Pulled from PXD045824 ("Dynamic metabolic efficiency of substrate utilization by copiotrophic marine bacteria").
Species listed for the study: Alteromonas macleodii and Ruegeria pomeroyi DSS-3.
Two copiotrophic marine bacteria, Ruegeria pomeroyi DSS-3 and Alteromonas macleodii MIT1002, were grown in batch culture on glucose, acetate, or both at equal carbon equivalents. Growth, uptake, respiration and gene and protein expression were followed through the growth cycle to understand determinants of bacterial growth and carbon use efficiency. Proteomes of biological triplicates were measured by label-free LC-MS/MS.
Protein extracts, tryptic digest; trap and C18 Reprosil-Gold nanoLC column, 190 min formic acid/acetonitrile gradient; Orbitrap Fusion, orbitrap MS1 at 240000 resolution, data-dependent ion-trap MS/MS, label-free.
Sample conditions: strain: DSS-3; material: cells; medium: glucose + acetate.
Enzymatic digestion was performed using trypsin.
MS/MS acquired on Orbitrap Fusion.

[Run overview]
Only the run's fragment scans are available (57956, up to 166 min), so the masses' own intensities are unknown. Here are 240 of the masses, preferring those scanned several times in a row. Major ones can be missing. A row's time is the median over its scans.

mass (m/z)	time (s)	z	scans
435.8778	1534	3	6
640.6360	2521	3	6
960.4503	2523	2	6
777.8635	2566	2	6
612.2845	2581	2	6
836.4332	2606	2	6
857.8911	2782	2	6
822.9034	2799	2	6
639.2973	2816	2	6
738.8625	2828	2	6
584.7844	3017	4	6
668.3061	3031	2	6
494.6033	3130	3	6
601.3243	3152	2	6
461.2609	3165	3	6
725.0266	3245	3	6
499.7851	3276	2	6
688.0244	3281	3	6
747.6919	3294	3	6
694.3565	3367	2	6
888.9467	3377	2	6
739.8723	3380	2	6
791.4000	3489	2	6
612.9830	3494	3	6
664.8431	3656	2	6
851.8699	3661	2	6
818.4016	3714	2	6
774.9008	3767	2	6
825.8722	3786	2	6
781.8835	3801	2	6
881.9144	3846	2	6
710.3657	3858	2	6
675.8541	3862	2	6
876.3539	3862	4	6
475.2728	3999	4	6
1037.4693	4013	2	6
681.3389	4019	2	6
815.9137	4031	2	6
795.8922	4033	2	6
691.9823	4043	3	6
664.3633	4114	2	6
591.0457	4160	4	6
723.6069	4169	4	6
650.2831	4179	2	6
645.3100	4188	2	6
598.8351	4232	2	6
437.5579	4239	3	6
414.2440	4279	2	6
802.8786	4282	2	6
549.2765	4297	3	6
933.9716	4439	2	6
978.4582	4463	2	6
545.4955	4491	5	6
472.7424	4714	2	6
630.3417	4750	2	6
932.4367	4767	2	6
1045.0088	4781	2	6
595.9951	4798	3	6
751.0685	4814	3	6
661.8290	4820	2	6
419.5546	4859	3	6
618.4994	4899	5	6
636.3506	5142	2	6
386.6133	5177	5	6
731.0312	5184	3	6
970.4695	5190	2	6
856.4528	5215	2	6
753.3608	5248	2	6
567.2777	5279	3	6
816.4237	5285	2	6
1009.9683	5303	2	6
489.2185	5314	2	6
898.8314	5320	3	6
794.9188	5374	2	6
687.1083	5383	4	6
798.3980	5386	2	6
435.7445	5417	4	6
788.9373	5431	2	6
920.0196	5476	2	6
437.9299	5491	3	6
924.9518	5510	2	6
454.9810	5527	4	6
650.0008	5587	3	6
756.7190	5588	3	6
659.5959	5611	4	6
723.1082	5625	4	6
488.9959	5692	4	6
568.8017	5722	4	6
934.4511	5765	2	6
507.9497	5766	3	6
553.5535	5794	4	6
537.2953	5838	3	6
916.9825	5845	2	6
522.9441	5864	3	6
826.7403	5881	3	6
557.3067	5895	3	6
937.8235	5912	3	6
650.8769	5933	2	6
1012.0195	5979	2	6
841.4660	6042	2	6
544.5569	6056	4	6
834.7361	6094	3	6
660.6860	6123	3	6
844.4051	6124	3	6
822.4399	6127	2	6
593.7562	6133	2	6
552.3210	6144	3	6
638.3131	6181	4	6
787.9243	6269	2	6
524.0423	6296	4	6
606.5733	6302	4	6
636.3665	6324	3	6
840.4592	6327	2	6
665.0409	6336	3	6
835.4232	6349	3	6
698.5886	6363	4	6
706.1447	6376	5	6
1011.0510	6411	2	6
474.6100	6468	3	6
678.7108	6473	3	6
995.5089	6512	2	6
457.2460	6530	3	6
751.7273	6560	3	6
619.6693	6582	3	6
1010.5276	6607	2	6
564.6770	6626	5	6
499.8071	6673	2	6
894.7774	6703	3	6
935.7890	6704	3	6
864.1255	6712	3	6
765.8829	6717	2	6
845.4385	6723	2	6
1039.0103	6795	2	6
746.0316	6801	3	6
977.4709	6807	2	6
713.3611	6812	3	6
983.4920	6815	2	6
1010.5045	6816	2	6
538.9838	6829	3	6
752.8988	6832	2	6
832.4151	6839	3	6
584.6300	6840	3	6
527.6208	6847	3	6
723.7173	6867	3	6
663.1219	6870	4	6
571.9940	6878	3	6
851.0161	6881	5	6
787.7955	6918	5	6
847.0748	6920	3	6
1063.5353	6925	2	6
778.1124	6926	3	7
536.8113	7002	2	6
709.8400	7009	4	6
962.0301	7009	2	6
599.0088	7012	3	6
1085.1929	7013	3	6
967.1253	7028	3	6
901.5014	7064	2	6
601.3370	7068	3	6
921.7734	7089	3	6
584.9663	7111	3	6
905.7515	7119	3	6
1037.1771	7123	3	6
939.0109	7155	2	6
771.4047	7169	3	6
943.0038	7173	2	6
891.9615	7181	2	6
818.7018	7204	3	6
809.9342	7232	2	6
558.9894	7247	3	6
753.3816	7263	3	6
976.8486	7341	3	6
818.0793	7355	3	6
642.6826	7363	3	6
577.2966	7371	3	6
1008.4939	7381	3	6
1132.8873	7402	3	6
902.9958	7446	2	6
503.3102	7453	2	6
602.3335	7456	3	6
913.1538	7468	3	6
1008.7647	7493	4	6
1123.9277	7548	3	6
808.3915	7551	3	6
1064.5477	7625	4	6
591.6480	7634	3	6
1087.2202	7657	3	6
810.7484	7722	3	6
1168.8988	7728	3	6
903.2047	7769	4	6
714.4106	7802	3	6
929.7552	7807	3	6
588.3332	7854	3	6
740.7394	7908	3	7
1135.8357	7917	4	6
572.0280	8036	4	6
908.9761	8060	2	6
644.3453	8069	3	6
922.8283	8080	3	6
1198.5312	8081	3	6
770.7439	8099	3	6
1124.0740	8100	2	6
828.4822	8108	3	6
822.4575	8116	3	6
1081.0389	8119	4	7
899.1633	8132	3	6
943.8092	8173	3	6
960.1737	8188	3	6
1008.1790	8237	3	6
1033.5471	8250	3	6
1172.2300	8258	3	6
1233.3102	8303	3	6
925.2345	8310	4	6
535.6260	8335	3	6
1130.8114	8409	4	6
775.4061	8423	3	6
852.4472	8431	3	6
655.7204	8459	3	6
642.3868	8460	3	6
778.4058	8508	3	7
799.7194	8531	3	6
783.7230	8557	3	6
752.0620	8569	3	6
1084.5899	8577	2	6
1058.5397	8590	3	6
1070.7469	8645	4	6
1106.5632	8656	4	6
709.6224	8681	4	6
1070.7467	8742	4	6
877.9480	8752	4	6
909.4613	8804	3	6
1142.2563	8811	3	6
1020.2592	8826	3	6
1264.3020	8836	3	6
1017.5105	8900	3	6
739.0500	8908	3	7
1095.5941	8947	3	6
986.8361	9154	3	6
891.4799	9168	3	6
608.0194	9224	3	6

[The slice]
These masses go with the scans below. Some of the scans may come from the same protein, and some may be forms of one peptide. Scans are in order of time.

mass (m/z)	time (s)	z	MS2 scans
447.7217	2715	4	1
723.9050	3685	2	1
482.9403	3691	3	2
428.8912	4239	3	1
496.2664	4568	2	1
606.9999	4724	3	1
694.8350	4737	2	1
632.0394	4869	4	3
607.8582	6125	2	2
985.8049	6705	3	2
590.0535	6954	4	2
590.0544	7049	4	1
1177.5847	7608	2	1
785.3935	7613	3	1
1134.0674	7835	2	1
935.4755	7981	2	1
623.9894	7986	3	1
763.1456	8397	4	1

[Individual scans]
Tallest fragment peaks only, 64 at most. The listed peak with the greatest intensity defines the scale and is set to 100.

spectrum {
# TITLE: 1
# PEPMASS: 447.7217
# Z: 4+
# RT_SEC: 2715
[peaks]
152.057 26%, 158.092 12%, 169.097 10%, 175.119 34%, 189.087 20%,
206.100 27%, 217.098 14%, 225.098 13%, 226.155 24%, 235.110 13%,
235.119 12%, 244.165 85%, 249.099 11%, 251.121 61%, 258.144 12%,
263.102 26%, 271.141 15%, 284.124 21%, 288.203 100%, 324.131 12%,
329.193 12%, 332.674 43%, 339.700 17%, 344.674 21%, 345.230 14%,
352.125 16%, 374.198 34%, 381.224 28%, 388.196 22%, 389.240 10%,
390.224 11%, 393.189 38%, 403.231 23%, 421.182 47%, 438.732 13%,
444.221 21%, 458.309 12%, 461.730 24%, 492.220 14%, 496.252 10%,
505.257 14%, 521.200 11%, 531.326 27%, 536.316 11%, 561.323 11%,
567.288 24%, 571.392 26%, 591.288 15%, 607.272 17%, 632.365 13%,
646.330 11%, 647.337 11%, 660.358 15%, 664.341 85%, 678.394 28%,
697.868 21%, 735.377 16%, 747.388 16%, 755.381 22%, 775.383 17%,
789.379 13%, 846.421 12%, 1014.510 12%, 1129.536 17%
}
Peak annotations: 244.165 y2 +PK, 381.224 y3 +H, 496.252 y4 +D, 567.288 y5 +A, 664.341 y6 +P, 332.674 y6^2, 735.377 y7 +A, 697.868 y13^2, 755.381 y14^2 +D, 226.155 y2-H2O, 646.330 y6-H2O, 251.121 a2, 284.124 int. PAD, 324.131 int. ADH, 329.193 int. ATR, 421.182 int. PADH, 444.221 int. DATR
ID: MFDATRPPHAPADHPK [99%]

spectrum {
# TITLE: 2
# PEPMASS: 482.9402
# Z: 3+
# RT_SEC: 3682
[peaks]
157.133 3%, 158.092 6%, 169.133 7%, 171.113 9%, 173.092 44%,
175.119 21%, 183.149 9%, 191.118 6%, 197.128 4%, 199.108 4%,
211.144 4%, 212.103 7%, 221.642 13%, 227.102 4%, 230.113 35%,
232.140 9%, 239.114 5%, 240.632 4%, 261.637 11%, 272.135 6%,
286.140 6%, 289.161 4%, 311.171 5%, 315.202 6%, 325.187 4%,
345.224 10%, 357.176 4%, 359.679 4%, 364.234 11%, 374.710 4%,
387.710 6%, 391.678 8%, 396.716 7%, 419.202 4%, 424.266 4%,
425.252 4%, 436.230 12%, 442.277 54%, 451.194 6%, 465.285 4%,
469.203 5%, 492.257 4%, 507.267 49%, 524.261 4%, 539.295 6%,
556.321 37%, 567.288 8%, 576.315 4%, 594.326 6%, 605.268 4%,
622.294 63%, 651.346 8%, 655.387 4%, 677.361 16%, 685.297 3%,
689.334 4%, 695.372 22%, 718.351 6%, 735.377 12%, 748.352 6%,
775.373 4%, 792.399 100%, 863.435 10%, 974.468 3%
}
Peak annotations: 175.119 y1 +R, 232.140 y2 +G, 345.224 y3 +I, 442.277 y4 +P, 221.642 y4^2, 556.321 y5 +N, 655.387 y6 +V, 364.234 b3 +LIH, 465.285 b4 +T, 594.326 b5 +E, 695.372 b6 +T, 396.716 b7^2 +P, 158.092 y1-NH3, 424.266 y4-H2O, 425.252 y4-NH3, 539.295 y5-NH3, 576.315 b5-H2O, 677.361 b6-H2O, 387.710 b7-H2O^2, 311.171 int. PVN, 325.187 int. NPI, 469.203 int. HTET
ID: LIHTETPVNPIGR [99%]

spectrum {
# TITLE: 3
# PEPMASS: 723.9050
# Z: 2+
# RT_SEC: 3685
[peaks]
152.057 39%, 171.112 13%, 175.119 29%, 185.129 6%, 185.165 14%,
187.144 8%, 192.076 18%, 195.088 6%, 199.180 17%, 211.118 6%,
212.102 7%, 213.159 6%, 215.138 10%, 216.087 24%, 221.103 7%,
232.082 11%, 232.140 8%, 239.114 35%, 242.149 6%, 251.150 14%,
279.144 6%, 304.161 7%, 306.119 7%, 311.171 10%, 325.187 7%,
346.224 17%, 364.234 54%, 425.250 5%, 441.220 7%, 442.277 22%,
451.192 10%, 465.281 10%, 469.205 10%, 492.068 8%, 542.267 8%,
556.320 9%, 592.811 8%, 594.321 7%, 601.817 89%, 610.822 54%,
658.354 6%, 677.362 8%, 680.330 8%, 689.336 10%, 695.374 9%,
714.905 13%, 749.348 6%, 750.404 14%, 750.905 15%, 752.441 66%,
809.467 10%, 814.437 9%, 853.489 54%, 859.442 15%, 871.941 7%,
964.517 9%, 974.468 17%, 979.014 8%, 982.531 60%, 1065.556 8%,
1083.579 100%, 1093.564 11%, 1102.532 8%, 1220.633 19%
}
The same neutral mass as scan 2, at another charge and at about the same time. Shared peaks include scan 2's b3, b4, b5, b6, y1, y2, y4 and y5.
Peak annotations: 175.119 y1 +R, 232.140 y2 +G, 442.277 y4 +PI, 556.320 y5 +N, 752.441 y7 +PV, 853.489 y8 +T, 982.531 y9 +E, 1083.579 y10 +T, 1220.633 y11 +H, 610.822 y11^2, 364.234 b3 +LIH, 465.281 b4 +T, 594.321 b5 +E, 695.374 b6 +T, 425.250 y4-NH3, 964.517 y9-H2O, 601.817 y11-H2O^2, 658.354 y12-H2O^2, 346.224 b3-H2O, 677.362 b6-H2O, 199.180 a2, 714.905 precursor-H2O^2, 171.112 int. IG, 211.118 int. HT-CO, 212.102 int. NP, 221.103 int. HT-H2O, 239.114 int. HT, 251.150 int. IH, 311.171 int. PVN, 325.187 int. NPI, 469.205 int. HTET
ID: LIHTETPVNPIGR [99%]

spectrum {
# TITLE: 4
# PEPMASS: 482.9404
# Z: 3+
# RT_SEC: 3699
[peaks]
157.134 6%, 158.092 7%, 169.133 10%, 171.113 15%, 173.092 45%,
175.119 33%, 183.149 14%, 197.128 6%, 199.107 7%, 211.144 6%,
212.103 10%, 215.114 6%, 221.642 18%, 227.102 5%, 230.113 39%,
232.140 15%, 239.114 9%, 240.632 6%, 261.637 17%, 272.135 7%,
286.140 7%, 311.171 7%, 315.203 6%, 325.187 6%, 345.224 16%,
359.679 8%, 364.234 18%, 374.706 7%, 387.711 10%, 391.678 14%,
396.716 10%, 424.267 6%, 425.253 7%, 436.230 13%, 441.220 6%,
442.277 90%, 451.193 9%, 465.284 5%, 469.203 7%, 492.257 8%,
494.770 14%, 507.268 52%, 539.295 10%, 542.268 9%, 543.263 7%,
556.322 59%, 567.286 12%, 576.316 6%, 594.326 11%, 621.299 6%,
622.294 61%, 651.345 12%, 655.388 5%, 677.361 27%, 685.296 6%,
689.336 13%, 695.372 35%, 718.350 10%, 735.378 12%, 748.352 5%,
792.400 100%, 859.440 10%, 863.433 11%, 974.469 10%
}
Same precursor as scan 2 and at about the same time. Shared peaks include that scan's b7^2, y1, y2, y3, y4, y4^2, y5 and y6.
Peak annotations: 175.119 y1 +R, 232.140 y2 +G, 345.224 y3 +I, 442.277 y4 +P, 221.642 y4^2, 556.322 y5 +N, 655.388 y6 +V, 364.234 b3 +LIH, 465.284 b4 +T, 594.326 b5 +E, 695.372 b6 +T, 396.716 b7^2 +P, 158.092 y1-NH3, 215.114 y2-NH3, 424.267 y4-H2O, 425.253 y4-NH3, 539.295 y5-NH3, 576.316 b5-H2O, 677.361 b6-H2O, 387.711 b7-H2O^2, 311.171 int. PVN, 325.187 int. NPI, 469.203 int. HTET
ID: LIHTETPVNPIGR [99%]

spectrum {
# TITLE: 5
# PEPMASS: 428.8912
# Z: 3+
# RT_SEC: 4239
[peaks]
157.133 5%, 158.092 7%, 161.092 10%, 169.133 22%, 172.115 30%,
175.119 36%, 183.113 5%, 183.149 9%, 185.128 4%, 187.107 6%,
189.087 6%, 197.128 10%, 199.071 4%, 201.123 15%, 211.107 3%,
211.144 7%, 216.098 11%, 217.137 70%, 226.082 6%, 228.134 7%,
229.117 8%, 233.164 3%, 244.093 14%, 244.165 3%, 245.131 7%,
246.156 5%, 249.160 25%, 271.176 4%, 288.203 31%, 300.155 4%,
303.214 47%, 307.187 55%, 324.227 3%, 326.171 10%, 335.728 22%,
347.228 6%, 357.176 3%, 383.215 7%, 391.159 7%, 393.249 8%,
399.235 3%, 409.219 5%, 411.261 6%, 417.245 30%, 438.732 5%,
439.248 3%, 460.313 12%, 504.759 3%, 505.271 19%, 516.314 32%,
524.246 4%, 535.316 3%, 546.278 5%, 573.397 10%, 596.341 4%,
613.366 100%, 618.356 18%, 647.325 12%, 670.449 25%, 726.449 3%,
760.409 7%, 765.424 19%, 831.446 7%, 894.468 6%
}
Peak annotations: 175.119 y1 +R, 303.214 y2 +K, 505.271 y4 +SD, 618.356 y5 +L, 765.424 y6 +F, 383.215 y6^2, 894.468 y7 +E, 504.759 y8^2 +N, 158.092 y1-NH3, 438.732 y7-H2O^2, 249.160 a2, 357.176 int. LNE, 391.159 int. NEF
ID: YLNEFLSDKR [99%]

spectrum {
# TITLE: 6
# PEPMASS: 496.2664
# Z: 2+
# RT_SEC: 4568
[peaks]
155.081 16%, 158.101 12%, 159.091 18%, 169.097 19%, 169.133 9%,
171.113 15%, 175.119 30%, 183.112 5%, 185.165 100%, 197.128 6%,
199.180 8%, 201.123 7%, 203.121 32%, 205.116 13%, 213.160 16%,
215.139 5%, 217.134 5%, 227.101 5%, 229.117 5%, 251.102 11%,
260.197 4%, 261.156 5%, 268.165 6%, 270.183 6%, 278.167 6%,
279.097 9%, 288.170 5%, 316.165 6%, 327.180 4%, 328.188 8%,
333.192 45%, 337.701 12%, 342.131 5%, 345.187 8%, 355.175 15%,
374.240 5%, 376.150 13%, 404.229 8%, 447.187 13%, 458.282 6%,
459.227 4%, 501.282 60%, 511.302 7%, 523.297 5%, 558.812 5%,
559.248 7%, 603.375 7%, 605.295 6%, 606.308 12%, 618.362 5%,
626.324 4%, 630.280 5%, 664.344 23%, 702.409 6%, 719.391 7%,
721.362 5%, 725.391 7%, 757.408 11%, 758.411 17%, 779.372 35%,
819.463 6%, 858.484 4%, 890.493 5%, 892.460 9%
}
Peak annotations: 333.192 y2 +WK, 404.229 y3 +A, 501.282 y4 +P, 664.344 y5 +Y, 779.372 y6 +D, 892.460 y7 +I, 213.160 b2 +VI, 328.188 b3 +D, 316.165 y2-NH3, 185.165 a2, 169.097 int. PA, 201.123 int. ID-CO, 229.117 int. ID, 251.102 int. DY-CO, 279.097 int. DY, 355.175 int. PAW, 376.150 int. DYP, 447.187 int. DYPA, 159.091 imm W
ID: VIDYPAWK [99%]

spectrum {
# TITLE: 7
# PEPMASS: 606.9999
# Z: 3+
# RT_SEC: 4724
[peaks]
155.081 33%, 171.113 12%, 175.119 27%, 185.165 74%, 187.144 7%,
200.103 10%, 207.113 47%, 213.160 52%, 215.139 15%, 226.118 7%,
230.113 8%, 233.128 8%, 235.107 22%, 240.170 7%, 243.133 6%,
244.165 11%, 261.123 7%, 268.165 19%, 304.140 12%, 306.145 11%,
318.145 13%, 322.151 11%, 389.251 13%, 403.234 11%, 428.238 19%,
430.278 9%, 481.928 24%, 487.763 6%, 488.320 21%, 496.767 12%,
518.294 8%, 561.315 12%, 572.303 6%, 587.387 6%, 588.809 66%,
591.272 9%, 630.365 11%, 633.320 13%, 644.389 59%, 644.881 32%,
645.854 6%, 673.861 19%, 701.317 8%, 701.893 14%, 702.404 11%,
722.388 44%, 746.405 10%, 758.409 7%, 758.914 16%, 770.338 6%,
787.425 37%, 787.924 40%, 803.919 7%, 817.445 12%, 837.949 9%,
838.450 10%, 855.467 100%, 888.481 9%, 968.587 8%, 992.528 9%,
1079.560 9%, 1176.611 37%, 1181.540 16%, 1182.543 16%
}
Peak annotations: 175.119 y1 +R, 430.278 y4 +LAA, 758.409 y7 +QAE, 855.467 y8 +P, 428.238 y8^2, 992.528 y9 +H, 496.767 y9^2, 1079.560 y10 +S, 1176.611 y11 +P, 588.809 y11^2, 673.861 y13^2 +GL, 722.388 y14^2 +P, 481.928 y14^3, 803.919 y15^2 +Y, 213.160 b2 +VI, 787.425 b15^2, 487.763 y9-H2O^2, 185.165 a2, 155.081 int. PG, 171.113 int. GL, 200.103 int. QA, 215.139 int. EL-CO, 226.118 int. PQ, 233.128 int. YP-CO, 243.133 int. EL, 261.123 int. YP, 268.165 int. PGL, 304.140 int. PSH-H2O, 318.145 int. YPG, 322.151 int. PSH, 787.924 b15^2 13C
ID: VIYPGLPSHPQAELAAR [99%]

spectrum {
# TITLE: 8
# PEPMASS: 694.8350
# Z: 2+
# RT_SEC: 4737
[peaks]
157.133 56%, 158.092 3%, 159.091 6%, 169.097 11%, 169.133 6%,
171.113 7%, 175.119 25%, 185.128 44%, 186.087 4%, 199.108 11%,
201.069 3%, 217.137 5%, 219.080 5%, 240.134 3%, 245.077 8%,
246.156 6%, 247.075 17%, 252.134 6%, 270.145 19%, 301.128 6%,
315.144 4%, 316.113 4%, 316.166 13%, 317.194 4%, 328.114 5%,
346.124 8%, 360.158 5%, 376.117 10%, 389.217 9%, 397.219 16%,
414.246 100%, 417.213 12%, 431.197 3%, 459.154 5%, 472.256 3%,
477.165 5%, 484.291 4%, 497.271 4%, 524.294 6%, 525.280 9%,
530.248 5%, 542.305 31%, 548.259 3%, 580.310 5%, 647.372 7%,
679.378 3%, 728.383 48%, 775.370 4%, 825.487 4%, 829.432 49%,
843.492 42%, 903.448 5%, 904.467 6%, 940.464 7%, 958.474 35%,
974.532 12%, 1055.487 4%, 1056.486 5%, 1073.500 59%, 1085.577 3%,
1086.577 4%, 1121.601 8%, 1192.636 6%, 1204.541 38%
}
Peak annotations: 175.119 y1 +R, 246.156 y2 +A, 317.194 y3 +A, 414.246 y4 +P, 542.305 y5 +Q, 728.383 y6 +W, 829.432 y7 +T, 958.474 y8 +E, 1073.500 y9 +D, 1204.541 y10 +M, 185.128 b2 +AL, 316.166 b3 +M, 431.197 b4 +D, 158.092 y1-NH3, 397.219 y4-NH3, 525.280 y5-NH3, 940.464 y8-H2O, 1055.487 y9-H2O, 157.133 a2, 169.097 int. PA, 219.080 int. MD-CO, 240.134 int. PAA, 245.077 int. DE, 247.075 int. MD, 315.144 int. WQ, 328.114 int. DET-H2O, 346.124 int. DET, 360.158 int. LMD, 376.117 int. MDE, 477.165 int. MDET, 159.091 imm W, 1056.486 y9-H2O 13C
ID: ALMDETWQPAAR [99%]

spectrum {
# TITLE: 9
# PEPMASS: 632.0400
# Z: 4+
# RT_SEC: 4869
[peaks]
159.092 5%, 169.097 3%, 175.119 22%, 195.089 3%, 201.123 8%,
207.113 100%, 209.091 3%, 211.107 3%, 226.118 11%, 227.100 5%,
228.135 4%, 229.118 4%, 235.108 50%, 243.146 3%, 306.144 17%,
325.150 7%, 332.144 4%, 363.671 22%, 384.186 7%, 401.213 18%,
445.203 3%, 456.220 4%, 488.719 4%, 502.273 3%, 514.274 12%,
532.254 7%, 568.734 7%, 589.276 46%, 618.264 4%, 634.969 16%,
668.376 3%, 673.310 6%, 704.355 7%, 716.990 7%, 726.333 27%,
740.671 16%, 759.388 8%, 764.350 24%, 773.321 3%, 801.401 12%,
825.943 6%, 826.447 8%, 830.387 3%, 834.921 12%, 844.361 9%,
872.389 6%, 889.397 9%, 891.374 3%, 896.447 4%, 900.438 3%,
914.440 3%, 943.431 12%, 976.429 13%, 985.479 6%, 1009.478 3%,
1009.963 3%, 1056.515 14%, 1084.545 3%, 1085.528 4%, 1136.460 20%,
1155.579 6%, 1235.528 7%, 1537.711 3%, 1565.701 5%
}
Peak annotations: 175.119 y1 +R, 401.213 y3 +PE, 532.254 y4 +M, 589.276 y5 +G, 726.333 y6 +H, 363.671 y6^2, 889.397 y7 +Y, 445.203 y7^2, 976.429 y8 +S, 488.719 y8^2, 1136.460 y9 +C(+57.02), 568.734 y9^2, 1235.528 y10 +V, 618.264 y10^2, 830.387 y14^2, 634.969 y16^3 +SR, 673.310 y17^3 +D, 716.990 y18^3 +M, 740.671 y19^3 +A, 764.350 y20^3 +A, 235.108 b2 +AY, 306.144 b3 +A, 384.186 y3-NH3, 943.431 y16-NH3^2, 207.113 a2, 195.089 int. HG, 209.091 int. PE-H2O, 227.100 int. PE, 456.220 int. DSRP
ID: AYAAMDSRPDVLVC(+57.02)SYHGMPER [99%]

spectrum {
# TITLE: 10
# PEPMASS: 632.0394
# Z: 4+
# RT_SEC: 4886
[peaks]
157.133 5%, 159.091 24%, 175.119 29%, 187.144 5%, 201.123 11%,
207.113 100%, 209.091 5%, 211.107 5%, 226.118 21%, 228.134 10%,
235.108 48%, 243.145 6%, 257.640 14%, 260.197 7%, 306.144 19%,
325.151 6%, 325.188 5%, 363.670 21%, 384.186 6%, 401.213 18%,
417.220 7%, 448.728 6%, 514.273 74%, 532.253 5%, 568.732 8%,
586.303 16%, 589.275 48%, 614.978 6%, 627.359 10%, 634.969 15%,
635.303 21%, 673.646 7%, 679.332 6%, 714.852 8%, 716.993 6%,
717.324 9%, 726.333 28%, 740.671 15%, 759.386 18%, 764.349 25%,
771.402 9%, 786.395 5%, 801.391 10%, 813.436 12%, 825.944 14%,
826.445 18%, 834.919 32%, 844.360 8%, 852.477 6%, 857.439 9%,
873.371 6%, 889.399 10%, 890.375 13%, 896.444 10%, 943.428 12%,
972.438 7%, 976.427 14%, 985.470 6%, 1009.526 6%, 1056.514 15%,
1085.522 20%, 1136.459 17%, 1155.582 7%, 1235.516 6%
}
Same precursor as scan 9 and at about the same time. Recurring here: that scan's y8, y9, y9^2, y10, y16^3, y18^3, y19^3 and y20^3.
Peak annotations: 175.119 y1 +R, 401.213 y3 +PE, 532.253 y4 +M, 589.275 y5 +G, 726.333 y6 +H, 363.670 y6^2, 889.399 y7 +Y, 976.427 y8 +S, 1136.459 y9 +C(+57.02), 568.732 y9^2, 1235.516 y10 +V, 634.969 y16^3, 716.993 y18^3 +MD, 740.671 y19^3 +A, 764.349 y20^3 +A, 235.108 b2 +AY, 306.144 b3 +A, 384.186 y3-NH3, 943.428 y16-NH3^2, 207.113 a2, 635.303 y16^3 13C, 717.324 y18^3 13C
ID: AYAAMDSRPDVLVC(+57.02)SYHGMPER [99%]

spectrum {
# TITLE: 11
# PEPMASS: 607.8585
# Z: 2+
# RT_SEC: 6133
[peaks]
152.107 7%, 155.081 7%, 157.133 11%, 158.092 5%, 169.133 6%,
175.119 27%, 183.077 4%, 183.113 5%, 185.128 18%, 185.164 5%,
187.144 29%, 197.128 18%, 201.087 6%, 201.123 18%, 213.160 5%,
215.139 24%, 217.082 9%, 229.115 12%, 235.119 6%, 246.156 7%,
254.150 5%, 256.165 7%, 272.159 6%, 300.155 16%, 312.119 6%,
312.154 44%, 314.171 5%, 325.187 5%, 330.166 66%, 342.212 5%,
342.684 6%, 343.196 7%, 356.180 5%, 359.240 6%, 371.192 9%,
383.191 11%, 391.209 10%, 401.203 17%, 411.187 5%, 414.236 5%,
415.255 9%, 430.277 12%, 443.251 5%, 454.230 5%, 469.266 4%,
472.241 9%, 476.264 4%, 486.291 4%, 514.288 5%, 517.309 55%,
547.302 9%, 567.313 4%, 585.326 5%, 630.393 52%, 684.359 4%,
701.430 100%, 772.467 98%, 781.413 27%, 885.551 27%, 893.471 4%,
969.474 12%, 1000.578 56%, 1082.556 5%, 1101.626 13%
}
Peak annotations: 175.119 y1 +R, 246.156 y2 +A, 359.240 y3 +L, 430.277 y4 +A, 517.309 y5 +S, 630.393 y6 +I, 701.430 y7 +A, 772.467 y8 +A, 885.551 y9 +L, 1000.578 y10 +D, 1101.626 y11 +T, 215.139 b2 +LT, 330.166 b3 +D, 443.251 b4 +L, 514.288 b5 +A, 585.326 b6 +A, 158.092 y1-NH3, 342.212 y3-NH3, 197.128 b2-H2O, 312.154 b3-H2O, 567.313 b6-H2O, 187.144 a2, 415.255 a4, 486.291 a5, 157.133 int. LA-CO, 183.113 int. IS-H2O, 185.128 int. LA, 201.123 int. IS, 217.082 int. TD, 254.150 int. AIS-H2O, 256.165 int. LAA, 272.159 int. AIS, 300.155 int. DLA, 343.196 int. AAIS, 371.192 int. DLAA, 401.203 int. TDLA
ID: LTDLAAISALAR [99%]
Likely also present: QAEVLAELGMPHAIGMR, charge 3, m/z 608.31; its peaks: 476.264 y4, 547.302 y5, 684.359 y6, 781.413 y7, 969.474 y9, 1082.556 y10

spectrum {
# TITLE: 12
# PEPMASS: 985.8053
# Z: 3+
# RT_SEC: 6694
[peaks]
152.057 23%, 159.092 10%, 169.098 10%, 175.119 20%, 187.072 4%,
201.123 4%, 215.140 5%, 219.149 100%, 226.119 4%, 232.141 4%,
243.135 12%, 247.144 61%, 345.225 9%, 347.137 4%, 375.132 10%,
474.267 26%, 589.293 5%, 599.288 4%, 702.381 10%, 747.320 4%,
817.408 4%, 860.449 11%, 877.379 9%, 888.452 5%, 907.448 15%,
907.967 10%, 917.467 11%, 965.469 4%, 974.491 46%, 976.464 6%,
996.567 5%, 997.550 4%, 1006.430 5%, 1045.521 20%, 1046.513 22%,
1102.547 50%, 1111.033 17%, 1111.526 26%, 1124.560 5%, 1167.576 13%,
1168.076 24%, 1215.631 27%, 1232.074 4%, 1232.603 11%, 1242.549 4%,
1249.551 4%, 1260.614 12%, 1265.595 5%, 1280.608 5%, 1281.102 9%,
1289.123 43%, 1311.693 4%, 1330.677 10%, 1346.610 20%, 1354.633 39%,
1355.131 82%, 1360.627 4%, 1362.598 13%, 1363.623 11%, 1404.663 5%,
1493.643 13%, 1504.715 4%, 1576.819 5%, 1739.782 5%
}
Peak annotations: -
ID: no peptide assigned
Seems to contain ions of: FVMGGELEYDRVNNDLGAGGGTLDEIGR, charge 3, m/z 985.47; its peaks: 175.119 y1, 232.141 y2, 247.144 b2, 345.225 y3, 474.267 y4, 589.293 y5, 702.381 y6, 860.449 y8, 917.467 y9, 974.491 y10, 1045.521 y11, 1102.547 y12, 1215.631 y13

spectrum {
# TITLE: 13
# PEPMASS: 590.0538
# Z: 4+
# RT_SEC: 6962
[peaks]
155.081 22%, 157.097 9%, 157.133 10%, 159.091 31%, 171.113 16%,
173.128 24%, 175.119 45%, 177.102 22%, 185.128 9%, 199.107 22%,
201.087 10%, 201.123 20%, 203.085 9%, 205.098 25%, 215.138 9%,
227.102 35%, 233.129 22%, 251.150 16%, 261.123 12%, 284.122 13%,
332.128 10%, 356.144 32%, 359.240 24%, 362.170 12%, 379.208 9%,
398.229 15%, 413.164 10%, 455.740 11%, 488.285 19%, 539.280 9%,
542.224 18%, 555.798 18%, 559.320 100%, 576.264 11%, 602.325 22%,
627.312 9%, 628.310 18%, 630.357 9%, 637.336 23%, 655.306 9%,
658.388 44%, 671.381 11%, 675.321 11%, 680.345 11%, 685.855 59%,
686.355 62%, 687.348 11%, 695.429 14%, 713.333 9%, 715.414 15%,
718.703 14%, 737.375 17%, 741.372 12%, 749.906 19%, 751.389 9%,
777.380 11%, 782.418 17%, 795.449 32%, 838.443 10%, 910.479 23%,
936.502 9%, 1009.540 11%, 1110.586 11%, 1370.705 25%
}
Peak annotations: 175.119 y1 +R, 359.240 y3 +LA, 488.285 y4 +E, 559.320 y5 +A, 658.388 y6 +V, 795.449 y7 +H, 398.229 y7^2, 910.479 y8 +D, 455.740 y8^2, 1009.540 y9 +V, 1110.586 y10 +T, 555.798 y10^2, 637.336 y11^2 +Y, 1370.705 y12 +P, 685.855 y12^2, 749.906 y13^2 +K, 737.375 y19^3, 205.098 b2 +FG, 542.224 b5-H2O, 177.102 a2, 155.081 int. GP, 157.133 int. LA-CO, 171.113 int. VA, 173.128 int. TV-CO, 185.128 int. LA, 199.107 int. PE-CO, 201.087 int. AE, 201.123 int. TV, 227.102 int. PE, 233.129 int. PY-CO, 261.123 int. PY, 284.122 int. GPE, 356.144 int. PEE, 362.170 int. PYT, 413.164 int. GPEE, 576.264 int. PYTVD, 655.306 int. PEEWL, 159.091 imm W, 686.355 y12^2 13C
ID: FGPEEWLKPYTVDHVAELAR [99%]

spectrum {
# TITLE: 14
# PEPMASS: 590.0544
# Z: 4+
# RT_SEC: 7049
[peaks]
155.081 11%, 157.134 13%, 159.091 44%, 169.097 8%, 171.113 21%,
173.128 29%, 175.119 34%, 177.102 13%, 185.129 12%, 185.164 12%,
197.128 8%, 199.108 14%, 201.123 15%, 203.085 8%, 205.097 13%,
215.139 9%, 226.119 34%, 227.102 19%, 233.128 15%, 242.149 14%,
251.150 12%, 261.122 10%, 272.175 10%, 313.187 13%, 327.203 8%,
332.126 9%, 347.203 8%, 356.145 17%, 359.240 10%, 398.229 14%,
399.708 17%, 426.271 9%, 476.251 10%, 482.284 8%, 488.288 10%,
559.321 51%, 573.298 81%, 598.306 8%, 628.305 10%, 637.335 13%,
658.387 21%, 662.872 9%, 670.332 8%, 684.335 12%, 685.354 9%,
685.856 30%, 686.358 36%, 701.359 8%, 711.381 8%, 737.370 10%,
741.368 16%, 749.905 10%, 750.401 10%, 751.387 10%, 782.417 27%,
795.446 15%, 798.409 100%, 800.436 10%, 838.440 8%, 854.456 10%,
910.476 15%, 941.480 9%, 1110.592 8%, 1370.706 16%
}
Same precursor as scan 13. Recurring here: that scan's y7, y7^2, y8, y10, y11^2, y12, y12^2 and y13^2.
Peak annotations: 175.119 y1 +R, 359.240 y3 +LA, 488.288 y4 +E, 559.321 y5 +A, 658.387 y6 +V, 795.446 y7 +H, 398.229 y7^2, 910.476 y8 +D, 1110.592 y10 +TV, 637.335 y11^2 +Y, 1370.706 y12 +P, 685.856 y12^2, 749.905 y13^2 +K, 205.097 b2 +FG, 177.102 a2, 356.145 int. PEE, 159.091 imm W, 686.358 y12^2 13C, 750.401 y13^2 13C
ID: FGPEEWLKPYTVDHVAELAR [99%]
Likely also present: VAAAILDWMPQPETAR, charge 3, m/z 590.31; its peaks: 171.113 b2, 242.149 b3, 313.187 b4, 347.203 y3, 426.271 b5, 573.298 y5, 701.359 y6, 798.409 y7

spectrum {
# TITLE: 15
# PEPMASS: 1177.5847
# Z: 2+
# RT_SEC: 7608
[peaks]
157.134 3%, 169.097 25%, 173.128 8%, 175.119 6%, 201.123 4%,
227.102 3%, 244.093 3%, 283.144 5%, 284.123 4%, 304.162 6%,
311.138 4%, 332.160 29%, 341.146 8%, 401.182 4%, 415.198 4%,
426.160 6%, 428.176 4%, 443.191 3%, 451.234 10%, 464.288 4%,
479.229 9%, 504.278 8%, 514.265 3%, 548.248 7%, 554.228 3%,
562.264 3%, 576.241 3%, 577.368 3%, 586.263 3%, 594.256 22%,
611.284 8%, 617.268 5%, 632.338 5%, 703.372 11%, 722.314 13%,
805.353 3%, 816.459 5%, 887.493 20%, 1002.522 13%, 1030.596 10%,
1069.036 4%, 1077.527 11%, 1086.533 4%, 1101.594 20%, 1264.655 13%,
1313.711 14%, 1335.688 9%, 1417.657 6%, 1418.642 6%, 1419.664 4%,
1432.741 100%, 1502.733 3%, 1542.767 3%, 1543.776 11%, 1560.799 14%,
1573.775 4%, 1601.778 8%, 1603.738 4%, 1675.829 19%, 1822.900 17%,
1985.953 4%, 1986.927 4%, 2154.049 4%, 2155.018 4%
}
Peak annotations: 175.119 y1 +R, 304.162 y2 +E, 504.278 y4 +SI, 632.338 y5 +Q, 703.372 y6 +A, 816.459 y7 +L, 887.493 y8 +A, 1002.522 y9 +D, 1101.594 y10 +V, 1264.655 y11 +Y, 1335.688 y12 +A, 1432.741 y13 +P, 1560.799 y14 +Q, 1675.829 y15 +D, 1822.900 y16 +F, 1985.953 y17 +Y, 2154.049 y19 +PA, 1077.527 y19^2, 201.123 b2 +TV, 1543.776 y14-NH3, 514.265 b5-H2O, 173.128 a2, 169.097 int. PA, 244.093 int. DQ, 283.144 int. YF-CO, 311.138 int. YF, 332.160 int. PAY, 341.146 int. DQP, 479.229 int. PAYF, 554.228 int. YFDQ, 594.256 int. PAYFD, 722.314 int. PAYFDQ
ID: TVPAYFDQPAYVDALAQSIER [99%]

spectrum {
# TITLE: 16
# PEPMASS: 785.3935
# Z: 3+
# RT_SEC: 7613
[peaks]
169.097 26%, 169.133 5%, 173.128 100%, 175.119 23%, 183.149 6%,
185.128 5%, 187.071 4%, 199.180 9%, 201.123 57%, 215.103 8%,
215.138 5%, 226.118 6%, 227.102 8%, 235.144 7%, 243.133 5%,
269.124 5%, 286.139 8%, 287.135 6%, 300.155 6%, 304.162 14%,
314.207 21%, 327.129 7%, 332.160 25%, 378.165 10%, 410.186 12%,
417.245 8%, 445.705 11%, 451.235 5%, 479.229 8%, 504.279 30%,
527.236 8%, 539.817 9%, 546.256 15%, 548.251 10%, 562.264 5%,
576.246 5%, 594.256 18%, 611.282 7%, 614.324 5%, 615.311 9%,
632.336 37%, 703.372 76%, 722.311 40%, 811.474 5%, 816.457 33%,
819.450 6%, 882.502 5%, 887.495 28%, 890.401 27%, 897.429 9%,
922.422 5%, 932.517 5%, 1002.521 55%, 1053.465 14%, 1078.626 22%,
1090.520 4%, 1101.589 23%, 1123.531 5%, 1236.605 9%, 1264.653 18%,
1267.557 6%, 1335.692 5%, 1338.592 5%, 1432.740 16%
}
Same neutral mass as scan 15, at another charge and at about the same time. The peaks in common include scan 15's y6, y7, y8, y9, y10, y11, y12 and y13.
Peak annotations: 175.119 y1 +R, 304.162 y2 +E, 417.245 y3 +I, 504.279 y4 +S, 632.336 y5 +Q, 703.372 y6 +A, 816.457 y7 +L, 887.495 y8 +A, 1002.521 y9 +D, 1101.589 y10 +V, 1264.653 y11 +Y, 1335.692 y12 +A, 1432.740 y13 +P, 201.123 b2 +TV, 922.422 b8, 1090.520 b10 +PA, 287.135 y2-NH3, 614.324 y5-H2O, 615.311 y5-NH3, 173.128 a2, 169.097 int. PA, 185.128 int. AL, 187.071 int. DA, 215.103 int. VD, 215.138 int. IE-CO, 226.118 int. QP, 243.133 int. IE, 286.139 int. VDA, 300.155 int. DAL, 332.160 int. PAY, 378.165 int. YVD, 479.229 int. PAYF, 546.256 int. PAYVD, 594.256 int. PAYFD, 722.311 int. PAYFDQ
ID: TVPAYFDQPAYVDALAQSIER [99%]

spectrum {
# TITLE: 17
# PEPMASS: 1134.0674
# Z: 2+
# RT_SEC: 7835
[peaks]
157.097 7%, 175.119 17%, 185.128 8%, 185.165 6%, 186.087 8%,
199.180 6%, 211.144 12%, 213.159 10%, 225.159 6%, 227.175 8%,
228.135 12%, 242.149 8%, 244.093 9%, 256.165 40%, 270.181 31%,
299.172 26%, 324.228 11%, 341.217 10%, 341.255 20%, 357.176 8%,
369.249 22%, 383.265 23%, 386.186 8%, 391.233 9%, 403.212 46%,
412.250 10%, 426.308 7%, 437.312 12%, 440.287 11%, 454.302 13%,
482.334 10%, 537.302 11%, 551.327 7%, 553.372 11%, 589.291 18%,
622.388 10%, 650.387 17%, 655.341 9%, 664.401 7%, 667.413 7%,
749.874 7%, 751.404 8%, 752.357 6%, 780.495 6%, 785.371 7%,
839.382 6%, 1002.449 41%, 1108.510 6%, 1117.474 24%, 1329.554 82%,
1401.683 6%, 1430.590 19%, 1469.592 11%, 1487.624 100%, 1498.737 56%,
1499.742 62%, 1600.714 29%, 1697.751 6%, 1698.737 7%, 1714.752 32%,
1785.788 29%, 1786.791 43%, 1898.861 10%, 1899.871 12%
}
Peak annotations: 175.119 y1 +R, 403.212 y3 +PM, 589.291 y4 +W, 752.357 y5 +Y, 839.382 y6 +S, 1002.449 y7 +Y, 1117.474 y8 +D, 1329.554 y10 +PD, 1430.590 y11 +T, 1487.624 y12 +G, 1600.714 y13 +L, 1714.752 y14 +N, 1785.788 y15 +A, 1898.861 y16 +L, 157.097 b2 +VG, 256.165 b3 +V, 369.249 b4 +L, 482.334 b5 +L, 553.372 b6 +A, 667.413 b7 +N, 780.495 b8 +L, 386.186 y3-NH3, 650.387 b7-NH3, 1498.737 b15-NH3, 341.255 a4, 185.128 int. LA, 185.165 int. VL-CO, 186.087 int. AN, 199.180 int. LL-CO, 213.159 int. VL, 227.175 int. LL, 228.135 int. NL, 270.181 int. GVL, 299.172 int. LAN, 383.265 int. GVLL, 1499.742 b15-NH3 13C, 1786.791 y15 13C, 1899.871 y16 13C
ID: VGVLLANLGTPDDYSYWPMR [90%]

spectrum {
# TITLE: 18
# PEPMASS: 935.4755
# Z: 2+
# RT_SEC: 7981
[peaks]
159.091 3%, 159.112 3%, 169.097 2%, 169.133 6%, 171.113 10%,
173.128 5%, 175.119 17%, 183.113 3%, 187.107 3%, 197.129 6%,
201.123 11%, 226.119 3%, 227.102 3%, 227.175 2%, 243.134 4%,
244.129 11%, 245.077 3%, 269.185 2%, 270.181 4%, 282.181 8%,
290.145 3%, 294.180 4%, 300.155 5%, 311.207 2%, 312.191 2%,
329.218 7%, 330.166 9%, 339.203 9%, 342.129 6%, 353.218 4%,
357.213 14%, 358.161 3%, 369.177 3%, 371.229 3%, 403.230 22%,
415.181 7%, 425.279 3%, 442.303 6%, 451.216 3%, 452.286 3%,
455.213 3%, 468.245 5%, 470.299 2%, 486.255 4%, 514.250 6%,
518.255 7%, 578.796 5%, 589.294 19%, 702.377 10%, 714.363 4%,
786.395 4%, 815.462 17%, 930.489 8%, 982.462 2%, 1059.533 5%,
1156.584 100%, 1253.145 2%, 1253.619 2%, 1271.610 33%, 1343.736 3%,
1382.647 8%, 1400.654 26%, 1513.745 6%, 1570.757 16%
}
Peak annotations: 175.119 y1 +R, 290.145 y2 +D, 403.230 y3 +L, 518.255 y4 +D, 589.294 y5 +A, 702.377 y6 +I, 815.462 y7 +L, 930.489 y8 +D, 1059.533 y9 +E, 1156.584 y10 +P, 578.796 y10^2, 1271.610 y11 +D, 1400.654 y12 +E, 1513.745 y13 +L, 1570.757 y14 +G, 201.123 b2 +LS, 357.213 b4 +VG, 470.299 b5 +L, 714.363 b7 +ED, 1382.647 y12-H2O, 183.113 b2-H2O, 282.181 b3-H2O, 339.203 b4-H2O, 452.286 b5-H2O, 173.128 a2, 329.218 a4, 442.303 a5, 159.112 int. SV-CO, 169.097 int. SV-H2O, 171.113 int. GL, 187.107 int. SV, 226.119 int. SVG-H2O, 227.102 int. PE, 227.175 int. LI, 243.134 int. LE, 244.129 int. SVG, 245.077 int. ED, 270.181 int. VGL, 300.155 int. GLE, 342.129 int. EDP, 358.161 int. LED, 415.181 int. GLED, 455.213 int. LEDP
ID: LSVGLEDPEDLIADLDR [99%]

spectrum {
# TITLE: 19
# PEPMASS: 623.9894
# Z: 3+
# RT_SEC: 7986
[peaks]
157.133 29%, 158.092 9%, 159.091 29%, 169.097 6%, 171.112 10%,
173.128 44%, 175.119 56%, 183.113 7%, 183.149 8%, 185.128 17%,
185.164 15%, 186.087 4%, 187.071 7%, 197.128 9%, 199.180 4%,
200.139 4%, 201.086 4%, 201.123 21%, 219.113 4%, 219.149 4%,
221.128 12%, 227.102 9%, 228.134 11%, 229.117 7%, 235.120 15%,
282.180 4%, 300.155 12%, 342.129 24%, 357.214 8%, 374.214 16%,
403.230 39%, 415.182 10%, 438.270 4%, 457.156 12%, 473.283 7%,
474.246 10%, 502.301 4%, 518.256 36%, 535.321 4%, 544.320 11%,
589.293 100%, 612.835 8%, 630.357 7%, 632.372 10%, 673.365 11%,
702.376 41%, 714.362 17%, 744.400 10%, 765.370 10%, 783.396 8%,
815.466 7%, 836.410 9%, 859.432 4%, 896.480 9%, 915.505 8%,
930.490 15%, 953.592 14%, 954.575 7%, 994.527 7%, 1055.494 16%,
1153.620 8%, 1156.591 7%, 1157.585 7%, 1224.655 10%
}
Same neutral mass as scan 18, in a different charge state and at about the same time. The peaks in common include scan 18's y1, y3, y4, y5, y6, y7, y8 and y10.
Peak annotations: 175.119 y1 +R, 403.230 y3 +LD, 518.256 y4 +D, 589.293 y5 +A, 702.376 y6 +I, 815.466 y7 +L, 930.490 y8 +D, 1156.591 y10 +PE, 201.123 b2 +LS, 357.214 b4 +VG, 714.362 b7 +LED, 1055.494 b10 +PED, 158.092 y1-NH3, 183.113 b2-H2O, 282.180 b3-H2O, 173.128 a2, 157.133 int. IA-CO, 171.112 int. GL, 185.128 int. IA, 187.071 int. AD, 227.102 int. PE, 229.117 int. DL, 300.155 int. GLE, 342.129 int. EDP, 415.182 int. GLED, 457.156 int. DPED, 1157.585 y10 13C
ID: LSVGLEDPEDLIADLDR [90%]

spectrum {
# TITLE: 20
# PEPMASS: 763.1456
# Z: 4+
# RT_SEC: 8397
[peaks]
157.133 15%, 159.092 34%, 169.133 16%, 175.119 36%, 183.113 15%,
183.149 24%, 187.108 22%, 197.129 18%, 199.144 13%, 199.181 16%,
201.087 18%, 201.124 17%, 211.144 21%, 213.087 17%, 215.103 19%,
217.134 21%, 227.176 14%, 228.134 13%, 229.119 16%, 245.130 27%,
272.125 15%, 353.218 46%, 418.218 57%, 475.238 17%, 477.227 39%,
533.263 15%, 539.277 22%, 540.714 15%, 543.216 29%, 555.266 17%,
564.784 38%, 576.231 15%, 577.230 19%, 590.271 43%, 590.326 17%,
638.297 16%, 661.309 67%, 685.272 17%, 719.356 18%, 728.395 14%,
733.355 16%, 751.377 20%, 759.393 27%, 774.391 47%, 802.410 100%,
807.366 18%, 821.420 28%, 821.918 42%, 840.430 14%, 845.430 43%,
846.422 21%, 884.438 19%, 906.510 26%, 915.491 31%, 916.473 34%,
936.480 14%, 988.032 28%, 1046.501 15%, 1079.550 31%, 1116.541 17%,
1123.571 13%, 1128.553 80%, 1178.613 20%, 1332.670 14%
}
Peak annotations: -
ID: none found
Seems to contain ions of: GSEVGAHILSGAVLDPC(+57.02)GLDALIPDWKEK, charge 4, m/z 762.64; its peaks: 590.326 y4, 751.377 b8, 802.410 y6, 915.491 y7, 1079.550 b12, 1178.613 b13

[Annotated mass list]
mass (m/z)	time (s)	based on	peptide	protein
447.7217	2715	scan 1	MFDATRPPHAPADHPK	hemH
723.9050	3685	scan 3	LIHTETPVNPIGR	Cys/Met metabolism PLP-dependent enzyme family protein (Q5LWC9)
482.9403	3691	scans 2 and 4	LIHTETPVNPIGR	Cys/Met metabolism PLP-dependent enzyme family protein (Q5LWC9)
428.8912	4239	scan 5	YLNEFLSDKR	hemH
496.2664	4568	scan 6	VIDYPAWK	hemH
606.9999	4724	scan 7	VIYPGLPSHPQAELAAR	Cys/Met metabolism PLP-dependent enzyme family protein (Q5LWC9)
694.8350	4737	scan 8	ALMDETWQPAAR	hemH
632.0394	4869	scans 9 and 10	AYAAMDSRPDVLVC(+57.02)SYHGMPER	hemH
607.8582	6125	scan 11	LTDLAAISALAR	Cys/Met metabolism PLP-dependent enzyme family protein (Q5LWC9)
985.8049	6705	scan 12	unknown	-
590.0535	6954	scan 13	FGPEEWLKPYTVDHVAELAR	hemH
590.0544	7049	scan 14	FGPEEWLKPYTVDHVAELAR	hemH
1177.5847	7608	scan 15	TVPAYFDQPAYVDALAQSIER	hemH
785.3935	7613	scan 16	TVPAYFDQPAYVDALAQSIER	hemH
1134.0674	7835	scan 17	VGVLLANLGTPDDYSYWPMR	hemH
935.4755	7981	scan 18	LSVGLEDPEDLIADLDR	Cys/Met metabolism PLP-dependent enzyme family protein (Q5LWC9)
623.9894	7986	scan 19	LSVGLEDPEDLIADLDR	Cys/Met metabolism PLP-dependent enzyme family protein (Q5LWC9)
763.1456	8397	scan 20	unknown	-

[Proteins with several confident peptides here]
- Scans 1, 5, 6, 8, 9, 10, 13, 14, 15, 16 and 17: 8 peptides of Ferrochelatase (hemH, A0A850LM62). These scans cover residues 1-16, 22-41, 43-60, 169-223 and 261-280 of its 349 residues.
- Scans 2, 3, 4, 7, 11, 18 and 19: 4 peptides of Cys/Met metabolism PLP-dependent enzyme family protein (SPO0413, Q5LWC9). These scans cover residues 153-177, 288-304 and 384-400 of its 403 residues.